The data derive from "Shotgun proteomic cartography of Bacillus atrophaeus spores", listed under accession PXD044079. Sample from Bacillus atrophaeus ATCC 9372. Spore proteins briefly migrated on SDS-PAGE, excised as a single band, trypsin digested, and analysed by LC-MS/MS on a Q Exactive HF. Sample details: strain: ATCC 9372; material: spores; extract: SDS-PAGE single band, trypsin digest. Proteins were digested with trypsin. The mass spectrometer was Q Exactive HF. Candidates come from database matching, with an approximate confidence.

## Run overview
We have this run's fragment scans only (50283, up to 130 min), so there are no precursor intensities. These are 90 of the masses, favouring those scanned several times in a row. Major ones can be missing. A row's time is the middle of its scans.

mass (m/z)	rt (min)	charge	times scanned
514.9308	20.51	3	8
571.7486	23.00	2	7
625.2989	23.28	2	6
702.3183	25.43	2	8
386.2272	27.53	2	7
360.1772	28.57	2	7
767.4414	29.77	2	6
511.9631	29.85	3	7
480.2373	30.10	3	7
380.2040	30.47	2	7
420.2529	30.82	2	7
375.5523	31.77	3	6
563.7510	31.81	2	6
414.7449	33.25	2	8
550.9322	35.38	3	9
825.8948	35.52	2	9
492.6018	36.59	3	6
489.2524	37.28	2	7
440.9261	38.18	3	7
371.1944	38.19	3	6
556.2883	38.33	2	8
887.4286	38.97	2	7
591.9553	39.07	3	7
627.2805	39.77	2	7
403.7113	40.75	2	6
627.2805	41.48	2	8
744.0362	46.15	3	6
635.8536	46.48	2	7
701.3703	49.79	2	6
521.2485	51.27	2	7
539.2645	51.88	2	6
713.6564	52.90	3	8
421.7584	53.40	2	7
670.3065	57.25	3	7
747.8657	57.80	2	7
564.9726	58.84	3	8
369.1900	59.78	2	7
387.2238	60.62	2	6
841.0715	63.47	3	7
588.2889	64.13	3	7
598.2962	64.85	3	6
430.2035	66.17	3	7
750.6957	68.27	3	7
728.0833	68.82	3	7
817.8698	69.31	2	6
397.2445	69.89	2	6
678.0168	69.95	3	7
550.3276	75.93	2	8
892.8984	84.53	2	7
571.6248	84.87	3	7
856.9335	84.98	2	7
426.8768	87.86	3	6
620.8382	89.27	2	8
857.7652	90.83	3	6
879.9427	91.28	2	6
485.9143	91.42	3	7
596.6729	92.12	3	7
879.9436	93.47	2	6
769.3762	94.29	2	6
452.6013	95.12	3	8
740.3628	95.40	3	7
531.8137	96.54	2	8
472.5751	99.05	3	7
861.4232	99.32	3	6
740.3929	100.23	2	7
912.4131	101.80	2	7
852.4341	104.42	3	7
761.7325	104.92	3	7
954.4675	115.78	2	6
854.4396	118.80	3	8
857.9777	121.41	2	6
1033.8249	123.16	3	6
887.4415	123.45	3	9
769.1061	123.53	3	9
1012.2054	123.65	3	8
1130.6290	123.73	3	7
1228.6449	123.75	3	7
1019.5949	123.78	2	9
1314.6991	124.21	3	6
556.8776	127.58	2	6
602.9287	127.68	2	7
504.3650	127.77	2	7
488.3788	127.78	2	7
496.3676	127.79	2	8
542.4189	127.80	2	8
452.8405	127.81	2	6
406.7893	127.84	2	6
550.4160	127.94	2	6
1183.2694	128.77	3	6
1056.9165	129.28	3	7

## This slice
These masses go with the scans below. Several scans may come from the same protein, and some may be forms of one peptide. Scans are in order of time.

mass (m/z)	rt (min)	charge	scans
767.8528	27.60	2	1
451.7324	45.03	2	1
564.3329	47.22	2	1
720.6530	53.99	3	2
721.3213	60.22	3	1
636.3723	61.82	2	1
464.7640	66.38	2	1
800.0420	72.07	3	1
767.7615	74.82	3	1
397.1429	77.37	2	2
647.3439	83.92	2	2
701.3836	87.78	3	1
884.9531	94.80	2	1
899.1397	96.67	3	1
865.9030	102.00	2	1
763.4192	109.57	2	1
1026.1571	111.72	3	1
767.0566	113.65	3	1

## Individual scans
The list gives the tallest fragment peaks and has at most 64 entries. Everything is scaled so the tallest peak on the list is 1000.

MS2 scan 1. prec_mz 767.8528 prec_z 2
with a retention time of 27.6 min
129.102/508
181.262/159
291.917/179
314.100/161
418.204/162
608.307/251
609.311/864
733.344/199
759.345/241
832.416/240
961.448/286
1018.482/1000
Suggested sequence: DTDGKGEVSVEENR 90%
Protein: Dipeptidase PepV (BATR1942_12795, A0ABN3ZEQ4)
Fragment annotation:
418.204: y3
733.344: y6
832.416: y7
961.448: y8
1018.482: y9
314.100: b3-H2O
759.345: precursor-NH3++

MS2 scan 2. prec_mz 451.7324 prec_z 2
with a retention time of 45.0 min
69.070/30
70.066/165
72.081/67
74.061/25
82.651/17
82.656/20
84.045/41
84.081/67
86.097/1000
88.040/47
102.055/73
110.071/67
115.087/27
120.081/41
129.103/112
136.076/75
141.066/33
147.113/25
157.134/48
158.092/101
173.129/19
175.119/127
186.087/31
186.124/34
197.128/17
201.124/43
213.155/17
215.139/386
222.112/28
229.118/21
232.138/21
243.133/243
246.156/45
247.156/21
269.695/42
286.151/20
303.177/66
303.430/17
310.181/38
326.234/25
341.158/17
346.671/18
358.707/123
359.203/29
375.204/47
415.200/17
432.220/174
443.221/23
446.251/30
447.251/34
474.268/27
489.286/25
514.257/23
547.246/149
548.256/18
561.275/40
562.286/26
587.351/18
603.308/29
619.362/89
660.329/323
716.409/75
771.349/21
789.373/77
Suggested sequence: IELDEAGR 99%
Protein: Dipeptidase PepV (BATR1942_12795, A0ABN3ZEQ4)
Fragment annotation:
175.119: y1
232.138: y2
303.177: y3
432.220: y4
547.246: y5
660.329: y6
789.373: y7
243.133: b2
158.092: y1-NH3
286.151: y3-NH3
215.139: a2
443.221: precursor-NH3++
201.124: int. LD-CO
229.118: int. LD
84.045: immonium E-H2O
86.097: immonium L/I
88.040: immonium D
102.055: immonium E

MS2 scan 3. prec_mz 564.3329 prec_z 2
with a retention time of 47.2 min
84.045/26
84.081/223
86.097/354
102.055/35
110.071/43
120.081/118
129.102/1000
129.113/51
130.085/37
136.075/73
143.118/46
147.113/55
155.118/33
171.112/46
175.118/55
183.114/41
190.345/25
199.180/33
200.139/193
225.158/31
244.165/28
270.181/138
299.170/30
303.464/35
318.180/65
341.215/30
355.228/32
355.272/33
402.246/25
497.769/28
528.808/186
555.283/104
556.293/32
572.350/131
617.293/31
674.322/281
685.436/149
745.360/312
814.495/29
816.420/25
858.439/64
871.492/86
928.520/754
Suggested sequence: AKGGELGINIR 99%
Protein: Dipeptidase PepV (BATR1942_12795, A0ABN3ZEQ4)
Fragment annotation:
175.118: y1
402.246: y3
572.350: y5
685.436: y6
871.492: y8
928.520: y9
528.808: y10++
200.139: b2
183.114: b2-NH3
341.215: int. INI
84.045: immonium E-H2O
84.081: immonium K-NH3
86.097: immonium L/I
102.055: immonium E
129.113: immonium R

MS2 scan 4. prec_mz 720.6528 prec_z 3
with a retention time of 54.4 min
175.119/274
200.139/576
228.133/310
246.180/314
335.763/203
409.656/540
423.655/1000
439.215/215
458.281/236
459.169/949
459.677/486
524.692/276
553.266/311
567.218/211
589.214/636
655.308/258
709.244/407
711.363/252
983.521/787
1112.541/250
Suggested sequence: M(ox)FGQS(-h2o)C(cam)HAMEPNNGVNAGIK 30% / MFGQS(-h2o)C(cam)HAM(ox)EPNNGVNAGIK 5% / other 65%
Localization is not certain.
Protein: Dipeptidase PepV (BATR1942_12795, A0ABN3ZEQ4), if the peptide is right
Fragment annotation (top candidate):
983.521: y10
709.244: b6
423.655: b7++
459.169: b8++
524.692: b9++
589.214: b10++

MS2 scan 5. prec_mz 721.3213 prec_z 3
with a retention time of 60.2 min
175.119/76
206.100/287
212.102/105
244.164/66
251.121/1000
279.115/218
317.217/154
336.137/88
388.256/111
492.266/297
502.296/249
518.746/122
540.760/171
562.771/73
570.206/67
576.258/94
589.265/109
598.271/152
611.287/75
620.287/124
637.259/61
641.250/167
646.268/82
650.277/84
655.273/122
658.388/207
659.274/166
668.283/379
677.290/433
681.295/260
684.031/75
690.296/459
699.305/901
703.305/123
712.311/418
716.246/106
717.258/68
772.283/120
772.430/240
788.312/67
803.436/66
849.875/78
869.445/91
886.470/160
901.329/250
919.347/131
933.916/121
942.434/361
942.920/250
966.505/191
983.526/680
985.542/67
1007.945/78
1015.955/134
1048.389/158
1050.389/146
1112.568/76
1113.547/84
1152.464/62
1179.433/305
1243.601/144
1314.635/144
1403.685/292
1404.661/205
Suggested sequence: MFGQSC(cam)HAMEPNNGVNAGIK 99%
Protein: Dipeptidase PepV (BATR1942_12795, A0ABN3ZEQ4)
Fragment annotation:
317.217: y3
388.256: y4
502.296: y5
658.388: y7
772.430: y8
886.470: y9
983.526: y10
492.266: y10++
1112.568: y11
1243.601: y12
1314.635: y13
849.875: y16++
942.434: y18++
1015.955: y19++
279.115: b2
336.137: b3
919.347: b8
1050.389: b9
1179.433: b10
869.445: y9-NH3
966.505: y10-NH3
933.916: y18-NH3++
901.329: b8-H2O
772.283: b14-H2O++
251.121: a2
212.102: int. PN

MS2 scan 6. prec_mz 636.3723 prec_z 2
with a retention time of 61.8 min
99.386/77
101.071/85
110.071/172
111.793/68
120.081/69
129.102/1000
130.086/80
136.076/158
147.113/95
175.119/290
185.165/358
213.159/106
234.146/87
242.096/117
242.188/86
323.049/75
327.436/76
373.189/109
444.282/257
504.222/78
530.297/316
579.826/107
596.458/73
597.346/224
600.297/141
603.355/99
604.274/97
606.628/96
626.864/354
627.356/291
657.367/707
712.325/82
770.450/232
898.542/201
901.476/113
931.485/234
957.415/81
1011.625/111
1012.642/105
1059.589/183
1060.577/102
Suggested sequence: IVKDMQLPLSK 99%
Protein: Dipeptidase PepV (BATR1942_12795, A0ABN3ZEQ4)
Fragment annotation:
147.113: y1
234.146: y2
444.282: y4
931.485: y8
1059.589: y9
530.297: y9++
579.826: y10++
213.159: b2
129.102: y1-H2O
130.086: y1-NH3
185.165: a2
627.356: precursor-H2O++
373.189: int. MQL
101.071: immonium Q

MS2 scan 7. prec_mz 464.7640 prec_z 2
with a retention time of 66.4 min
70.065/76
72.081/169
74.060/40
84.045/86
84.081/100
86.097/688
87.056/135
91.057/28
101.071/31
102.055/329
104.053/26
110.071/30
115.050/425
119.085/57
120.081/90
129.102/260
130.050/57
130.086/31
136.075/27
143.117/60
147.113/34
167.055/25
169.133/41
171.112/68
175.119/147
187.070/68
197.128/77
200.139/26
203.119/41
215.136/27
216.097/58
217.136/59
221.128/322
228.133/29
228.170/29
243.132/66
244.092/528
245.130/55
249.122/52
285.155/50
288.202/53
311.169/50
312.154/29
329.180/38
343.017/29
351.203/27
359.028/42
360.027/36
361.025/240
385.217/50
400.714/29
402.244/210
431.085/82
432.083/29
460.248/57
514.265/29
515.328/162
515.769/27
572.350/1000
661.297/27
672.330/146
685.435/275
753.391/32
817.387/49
Relative to scan 3, the neutral mass is about 199.14 Da lighter. Recurring here: that scan's y1, y3, y5 and y6.
Suggested sequence: GGELGINIR 99%
Protein: Dipeptidase PepV (BATR1942_12795, A0ABN3ZEQ4)
Fragment annotation:
175.119: y1
288.202: y2
402.244: y3
515.328: y4
572.350: y5
685.435: y6
115.050: b2
244.092: b3
385.217: y3-NH3
87.056: a2
216.097: a3
187.070: int. GE
200.139: int. IN-CO
228.133: int. IN
243.132: int. EL
285.155: int. GIN
84.045: immonium E-H2O
86.097: immonium L/I
102.055: immonium E
Probable co-eluting peptide: IGVM(ox)YFGK (2+, m/z 465.74): y1 147.113, b2 171.112, y3 351.203, y4 514.265, y5 661.297, y7 817.387

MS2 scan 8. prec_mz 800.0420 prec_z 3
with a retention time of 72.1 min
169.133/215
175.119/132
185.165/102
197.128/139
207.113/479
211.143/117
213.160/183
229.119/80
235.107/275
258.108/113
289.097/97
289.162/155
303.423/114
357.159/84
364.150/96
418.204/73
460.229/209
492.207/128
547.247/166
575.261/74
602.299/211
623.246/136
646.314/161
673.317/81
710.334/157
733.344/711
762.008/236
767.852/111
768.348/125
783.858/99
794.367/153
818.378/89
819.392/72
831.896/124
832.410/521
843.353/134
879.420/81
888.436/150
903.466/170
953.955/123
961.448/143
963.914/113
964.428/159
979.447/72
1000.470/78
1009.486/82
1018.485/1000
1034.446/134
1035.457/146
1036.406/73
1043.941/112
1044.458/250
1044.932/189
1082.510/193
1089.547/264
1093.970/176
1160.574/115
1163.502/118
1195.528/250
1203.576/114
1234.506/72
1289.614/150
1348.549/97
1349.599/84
Compared with scan 1, this peptide measures about 863.41 Da heavier. Recurring here: scan 1's y3, y6, y7, y8 and y9.
Suggested sequence: SFEQMLKDTDGKGEVSVEENR 99%
Protein: Dipeptidase PepV (BATR1942_12795, A0ABN3ZEQ4)
Fragment annotation:
175.119: y1
289.162: y2
418.204: y3
547.247: y4
646.314: y5
733.344: y6
832.410: y7
961.448: y8
1018.485: y9
1203.576: y11
602.299: y11++
710.334: y13++
767.852: y14++
831.896: y15++
888.436: y16++
953.955: y17++
1082.510: y19++
235.107: b2
364.150: b3
492.207: b4
623.246: b5
979.447: b8
1195.528: b10
783.858: b14++
1000.470: y9-H2O
879.420: y16-H2O++
1009.486: y18-NH3++
207.113: a2
794.367: precursor-NH3+++
229.119: int. EV
258.108: int. EQ
768.348: y14++ isotope
Probable co-eluting peptide: IPVC(cam)GAISSYNAESEKDDMGPR (3+, m/z 799.37): b2 211.143, y4 460.229, y5 575.261, y7 818.378, y9 1034.446, y10 1163.502

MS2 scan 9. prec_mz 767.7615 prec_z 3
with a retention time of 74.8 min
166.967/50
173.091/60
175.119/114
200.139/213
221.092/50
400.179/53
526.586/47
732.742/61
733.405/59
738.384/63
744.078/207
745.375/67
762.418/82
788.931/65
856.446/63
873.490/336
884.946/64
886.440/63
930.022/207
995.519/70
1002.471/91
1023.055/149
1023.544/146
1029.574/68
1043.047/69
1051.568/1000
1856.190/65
Suggested sequence: AKGGELGINIRYPVTAGSQTIR 90%
Protein: Dipeptidase PepV (BATR1942_12795, A0ABN3ZEQ4)
Fragment annotation:
175.119: y1
1029.574: y10
873.490: y16++
930.022: y17++
1023.055: y19++
1051.568: y20++
744.078: y21+++
200.139: b2
1043.047: y20-NH3++
173.091: int. TA

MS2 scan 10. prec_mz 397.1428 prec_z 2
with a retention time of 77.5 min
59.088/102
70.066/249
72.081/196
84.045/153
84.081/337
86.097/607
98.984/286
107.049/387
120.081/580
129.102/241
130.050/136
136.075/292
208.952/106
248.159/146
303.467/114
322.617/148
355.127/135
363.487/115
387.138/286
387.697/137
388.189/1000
Suggested sequence: unknown

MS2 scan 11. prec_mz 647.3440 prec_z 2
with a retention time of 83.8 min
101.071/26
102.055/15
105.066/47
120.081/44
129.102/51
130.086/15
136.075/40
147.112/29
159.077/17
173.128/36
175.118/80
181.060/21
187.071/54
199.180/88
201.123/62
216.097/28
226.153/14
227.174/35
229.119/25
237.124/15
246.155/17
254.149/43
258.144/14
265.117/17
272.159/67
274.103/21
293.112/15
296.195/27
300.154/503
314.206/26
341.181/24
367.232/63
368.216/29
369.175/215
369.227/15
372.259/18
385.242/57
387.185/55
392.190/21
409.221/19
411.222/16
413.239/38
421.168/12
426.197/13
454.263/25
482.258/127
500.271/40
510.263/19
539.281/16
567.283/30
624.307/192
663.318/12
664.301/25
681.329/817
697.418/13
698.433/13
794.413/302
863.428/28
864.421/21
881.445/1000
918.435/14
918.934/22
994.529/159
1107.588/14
Suggested sequence: ADLISIGGGTYAR 99%
Protein: Dipeptidase PepV (BATR1942_12795, A0ABN3ZEQ4)
Fragment annotation:
175.118: y1
246.155: y2
409.221: y3
510.263: y4
567.283: y5
624.307: y6
681.329: y7
794.413: y8
881.445: y9
994.529: y10
187.071: b2
300.154: b3
413.239: b4
500.271: b5
392.190: y3-NH3
663.318: y7-H2O
664.301: y7-NH3
863.428: y9-H2O
864.421: y9-NH3
482.258: b5-H2O
159.077: a2
272.159: a3
385.242: a4
173.128: int. IS-CO
199.180: int. LI-CO
201.123: int. IS
216.097: int. GGT
227.174: int. LI
229.119: int. DL
237.124: int. TY-CO
258.144: int. SIG
265.117: int. TY
296.195: int. LIS-H2O
314.206: int. LIS
136.075: immonium Y

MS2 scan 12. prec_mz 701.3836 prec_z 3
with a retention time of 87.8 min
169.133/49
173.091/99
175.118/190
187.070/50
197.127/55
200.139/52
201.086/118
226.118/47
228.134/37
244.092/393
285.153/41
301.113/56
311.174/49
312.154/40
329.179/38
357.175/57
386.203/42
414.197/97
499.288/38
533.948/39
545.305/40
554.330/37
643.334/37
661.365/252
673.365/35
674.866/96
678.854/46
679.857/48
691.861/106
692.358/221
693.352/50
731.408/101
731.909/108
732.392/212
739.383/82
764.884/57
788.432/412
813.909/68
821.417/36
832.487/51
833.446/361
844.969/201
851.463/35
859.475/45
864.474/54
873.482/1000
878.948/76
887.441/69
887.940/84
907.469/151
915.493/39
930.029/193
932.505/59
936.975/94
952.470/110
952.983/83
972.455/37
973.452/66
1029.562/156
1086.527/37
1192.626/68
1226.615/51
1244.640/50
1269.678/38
Against scan 9, this peptide measures about 199.13 Da lighter. Recurring here: that scan's y1, y10, y16++ and y17++.
Suggested sequence: GGELGINIRYPVTAGSQTIR 99%
Protein: Dipeptidase PepV (BATR1942_12795, A0ABN3ZEQ4)
Fragment annotation:
175.118: y1
661.365: y6
732.392: y7
833.446: y8
932.505: y9
1029.562: y10
1192.626: y11
674.866: y12++
731.408: y13++
788.432: y14++
844.969: y15++
873.482: y16++
930.029: y17++
244.092: b3
357.175: b4
414.197: b5
1269.678: b12
499.288: y4-H2O
915.493: y9-NH3
864.474: y16-H2O++
329.179: a4
386.203: a5
169.133: int. PV-CO
173.091: int. TA
187.070: int. GE
197.127: int. PV
200.139: int. IN-CO
228.134: int. IN
285.153: int. GIN
731.909: y13++ isotope

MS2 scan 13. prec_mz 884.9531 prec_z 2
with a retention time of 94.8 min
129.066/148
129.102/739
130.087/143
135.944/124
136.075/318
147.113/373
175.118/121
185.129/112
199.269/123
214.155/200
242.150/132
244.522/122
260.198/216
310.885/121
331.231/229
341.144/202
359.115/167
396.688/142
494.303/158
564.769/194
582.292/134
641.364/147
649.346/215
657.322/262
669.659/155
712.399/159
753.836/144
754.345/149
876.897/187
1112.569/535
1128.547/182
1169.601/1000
Suggested sequence: GAIDDKGPTMAAFYALK 99%
Protein: Dipeptidase PepV (BATR1942_12795, A0ABN3ZEQ4)
Fragment annotation:
147.113: y1
260.198: y2
331.231: y3
494.303: y4
641.364: y5
712.399: y6
1112.569: y10
1169.601: y11
649.346: y12++
129.066: b2
242.150: b3
657.322: b7
1128.547: b12
564.769: b12++
129.102: y1-H2O
130.087: y1-NH3
582.292: b6-H2O
214.155: a3
185.129: int. AI
136.075: immonium Y

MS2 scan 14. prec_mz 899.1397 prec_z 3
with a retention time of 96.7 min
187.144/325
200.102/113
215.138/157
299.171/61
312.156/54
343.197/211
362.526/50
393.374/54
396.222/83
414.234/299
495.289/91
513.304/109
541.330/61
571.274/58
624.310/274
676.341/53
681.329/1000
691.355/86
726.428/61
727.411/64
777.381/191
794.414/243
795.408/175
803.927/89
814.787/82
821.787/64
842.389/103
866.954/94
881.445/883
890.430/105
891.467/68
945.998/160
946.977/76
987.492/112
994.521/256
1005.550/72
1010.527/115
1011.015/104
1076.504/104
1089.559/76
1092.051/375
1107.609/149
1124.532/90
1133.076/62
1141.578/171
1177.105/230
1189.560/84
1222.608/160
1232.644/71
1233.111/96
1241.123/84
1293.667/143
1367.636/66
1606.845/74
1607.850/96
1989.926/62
Relative to scan 11, the neutral mass is about 1401.72 Da heavier. Shared peaks include that scan's y6, y7, y8, y9 and y10.
Suggested sequence: TLQAVYEGQVGQKADLISIGGGTYAR 99%
Protein: Dipeptidase PepV (BATR1942_12795, A0ABN3ZEQ4)
Fragment annotation:
624.310: y6
681.329: y7
794.414: y8
881.445: y9
994.521: y10
1107.609: y11
1293.667: y13
1606.845: y16
803.927: y16++
945.998: y19++
1010.527: y20++
1092.051: y21++
1141.578: y22++
1177.105: y23++
1241.123: y24++
215.138: b2
343.197: b3
414.234: b4
513.304: b5
1089.559: b10
777.381: y8-NH3
795.408: y16-NH3++
1133.076: y22-NH3++
396.222: b4-H2O
495.289: b5-H2O
187.144: a2
200.102: int. QA
299.171: int. QAV
1607.850: y16 isotope

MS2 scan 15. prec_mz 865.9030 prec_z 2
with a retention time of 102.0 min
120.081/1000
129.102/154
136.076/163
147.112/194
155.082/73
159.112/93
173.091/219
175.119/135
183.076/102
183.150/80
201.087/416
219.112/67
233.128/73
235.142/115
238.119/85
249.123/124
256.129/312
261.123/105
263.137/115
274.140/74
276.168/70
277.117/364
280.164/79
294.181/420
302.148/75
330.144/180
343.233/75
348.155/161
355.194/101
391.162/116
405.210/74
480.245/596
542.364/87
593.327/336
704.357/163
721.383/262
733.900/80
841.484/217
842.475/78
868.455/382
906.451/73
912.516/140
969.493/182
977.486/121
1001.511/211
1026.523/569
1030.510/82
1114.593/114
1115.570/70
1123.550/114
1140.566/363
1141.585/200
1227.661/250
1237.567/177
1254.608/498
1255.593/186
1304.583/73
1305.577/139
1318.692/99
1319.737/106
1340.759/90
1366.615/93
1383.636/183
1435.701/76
Suggested sequence: EAFENNGTFQLGEFK 99%
Protein: Dipeptidase PepV (BATR1942_12795, A0ABN3ZEQ4)
Fragment annotation:
147.112: y1
294.181: y2
480.245: y4
593.327: y5
721.383: y6
868.455: y7
969.493: y8
1026.523: y9
1140.566: y10
1254.608: y11
201.087: b2
348.155: b3
129.102: y1-H2O
276.168: y2-H2O
405.210: y3-H2O
704.357: y6-NH3
1366.615: y12-NH3
183.076: b2-H2O
330.144: b3-H2O
173.091: a2
219.112: int. AF
249.123: int. TF
277.117: int. FE
391.162: int. FEN
120.081: immonium F

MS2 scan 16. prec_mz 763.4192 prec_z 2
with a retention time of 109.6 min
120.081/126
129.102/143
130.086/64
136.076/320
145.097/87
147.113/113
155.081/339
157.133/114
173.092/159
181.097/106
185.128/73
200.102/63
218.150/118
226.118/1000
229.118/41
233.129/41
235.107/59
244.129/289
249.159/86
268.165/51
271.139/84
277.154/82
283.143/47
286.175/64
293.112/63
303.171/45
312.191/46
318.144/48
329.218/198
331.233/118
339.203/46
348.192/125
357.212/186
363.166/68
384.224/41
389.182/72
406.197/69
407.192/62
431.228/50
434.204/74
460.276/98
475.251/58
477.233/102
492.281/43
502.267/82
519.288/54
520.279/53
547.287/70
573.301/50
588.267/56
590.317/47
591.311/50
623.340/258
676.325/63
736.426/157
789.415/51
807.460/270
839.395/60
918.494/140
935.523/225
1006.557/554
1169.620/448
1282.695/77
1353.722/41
Suggested sequence: ATALYAQAIYELAK 99%
Protein: Dipeptidase PepV (BATR1942_12795, A0ABN3ZEQ4)
Fragment annotation:
147.113: y1
218.150: y2
331.233: y3
460.276: y4
623.340: y5
736.426: y6
807.460: y7
935.523: y8
1006.557: y9
1169.620: y10
1282.695: y11
173.092: b2
244.129: b3
357.212: b4
520.279: b5
591.311: b6
129.102: y1-H2O
130.086: y1-NH3
918.494: y8-NH3
155.081: b2-H2O
226.118: b3-H2O
339.203: b4-H2O
502.267: b5-H2O
573.301: b6-H2O
145.097: a2
329.218: a4
492.281: a5
157.133: int. AL-CO
185.128: int. AL
200.102: int. AQ
235.107: int. YA
249.159: int. LY-CO
268.165: int. TAL-H2O
271.139: int. AQA
277.154: int. LY
286.175: int. TAL
293.112: int. YE
348.192: int. ALY
363.166: int. YAQ
384.224: int. AQAI
406.197: int. IYE
434.204: int. YAQA
477.233: int. AIYE
136.076: immonium Y

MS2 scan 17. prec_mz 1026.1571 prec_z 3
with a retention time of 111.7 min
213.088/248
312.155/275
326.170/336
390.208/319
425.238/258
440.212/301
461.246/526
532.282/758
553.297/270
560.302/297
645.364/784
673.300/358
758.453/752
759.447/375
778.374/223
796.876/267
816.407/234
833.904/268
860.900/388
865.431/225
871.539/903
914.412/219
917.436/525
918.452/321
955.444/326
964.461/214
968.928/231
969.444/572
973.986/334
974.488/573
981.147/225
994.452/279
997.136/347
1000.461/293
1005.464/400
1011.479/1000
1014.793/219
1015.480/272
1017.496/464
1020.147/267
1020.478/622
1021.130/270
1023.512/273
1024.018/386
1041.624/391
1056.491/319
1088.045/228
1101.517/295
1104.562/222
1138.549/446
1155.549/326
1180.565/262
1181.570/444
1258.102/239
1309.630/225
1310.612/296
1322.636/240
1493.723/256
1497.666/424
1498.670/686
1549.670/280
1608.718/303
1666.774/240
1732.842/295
Suggested sequence: not identified

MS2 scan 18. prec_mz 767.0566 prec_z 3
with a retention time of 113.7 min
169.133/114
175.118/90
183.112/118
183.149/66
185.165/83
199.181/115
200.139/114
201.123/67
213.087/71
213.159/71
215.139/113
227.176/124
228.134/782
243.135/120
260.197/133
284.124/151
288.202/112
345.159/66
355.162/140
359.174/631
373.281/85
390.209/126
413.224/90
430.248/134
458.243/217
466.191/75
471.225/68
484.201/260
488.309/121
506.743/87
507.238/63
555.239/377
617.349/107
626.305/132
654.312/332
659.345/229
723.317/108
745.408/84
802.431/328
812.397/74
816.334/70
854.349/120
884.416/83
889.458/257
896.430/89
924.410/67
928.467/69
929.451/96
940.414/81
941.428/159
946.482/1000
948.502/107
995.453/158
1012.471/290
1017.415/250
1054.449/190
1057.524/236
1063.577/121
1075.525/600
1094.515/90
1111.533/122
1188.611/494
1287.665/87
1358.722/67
Suggested sequence: LNMVPDAAEAVIEGSGQEDILK 99%
Protein: Dipeptidase PepV (BATR1942_12795, A0ABN3ZEQ4)
Fragment annotation:
260.197: y2
373.281: y3
488.309: y4
617.349: y5
745.408: y6
802.431: y7
889.458: y8
946.482: y9
1075.525: y10
1188.611: y11
1287.665: y12
1358.722: y13
228.134: b2
359.174: b3
458.243: b4
812.397: b8
941.428: b9
1012.471: b10
1111.533: b11
928.467: y9-H2O
929.451: y9-NH3
1057.524: y10-H2O
924.410: b9-NH3
995.453: b10-NH3
1094.515: b11-NH3
200.139: a2
430.248: a4
185.165: int. VI-CO
199.181: int. IL-CO
213.087: int. PD
213.159: int. VI
215.139: int. IE-CO
227.176: int. IL
243.135: int. IE
284.124: int. PDA
345.159: int. NMV
355.162: int. PDAA
484.201: int. PDAAE
555.239: int. PDAAEA

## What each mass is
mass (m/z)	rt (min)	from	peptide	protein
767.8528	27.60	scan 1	DTDGKGEVSVEENR	Dipeptidase PepV (A0ABN3ZEQ4)
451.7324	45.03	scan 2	IELDEAGR	Dipeptidase PepV (A0ABN3ZEQ4)
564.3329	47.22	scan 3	AKGGELGINIR	Dipeptidase PepV (A0ABN3ZEQ4)
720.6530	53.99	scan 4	M(ox)FGQS(-h2o)C(cam)HAMEPNNGVNAGIK (only a guess)	Dipeptidase PepV (A0ABN3ZEQ4), if the peptide is right
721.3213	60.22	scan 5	MFGQSC(cam)HAMEPNNGVNAGIK	Dipeptidase PepV (A0ABN3ZEQ4)
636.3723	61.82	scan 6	IVKDMQLPLSK	Dipeptidase PepV (A0ABN3ZEQ4)
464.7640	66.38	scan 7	GGELGINIR	Dipeptidase PepV (A0ABN3ZEQ4)
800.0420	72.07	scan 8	SFEQMLKDTDGKGEVSVEENR	Dipeptidase PepV (A0ABN3ZEQ4)
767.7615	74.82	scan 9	AKGGELGINIRYPVTAGSQTIR	Dipeptidase PepV (A0ABN3ZEQ4)
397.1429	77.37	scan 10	no label	-
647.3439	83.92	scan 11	ADLISIGGGTYAR	Dipeptidase PepV (A0ABN3ZEQ4)
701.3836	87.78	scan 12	GGELGINIRYPVTAGSQTIR	Dipeptidase PepV (A0ABN3ZEQ4)
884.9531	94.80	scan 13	GAIDDKGPTMAAFYALK	Dipeptidase PepV (A0ABN3ZEQ4)
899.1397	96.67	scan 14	TLQAVYEGQVGQKADLISIGGGTYAR	Dipeptidase PepV (A0ABN3ZEQ4)
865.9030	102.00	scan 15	EAFENNGTFQLGEFK	Dipeptidase PepV (A0ABN3ZEQ4)
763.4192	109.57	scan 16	ATALYAQAIYELAK	Dipeptidase PepV (A0ABN3ZEQ4)
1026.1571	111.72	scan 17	no label	-
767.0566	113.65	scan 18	LNMVPDAAEAVIEGSGQEDILK	Dipeptidase PepV (A0ABN3ZEQ4)

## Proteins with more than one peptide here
- Scans 1, 2, 3, 5, 6, 7, 8, 9, 11, 12, 13, 14, 15, 16 and 18: 15 peptides of Dipeptidase PepV (BATR1942_12795, A0ABN3ZEQ4). These scans cover residues 113-140, 215-257, 262-281, 289-296, 339-375, 391-416 and 450-463 of its 463 residues. Scan 4 may belong here too.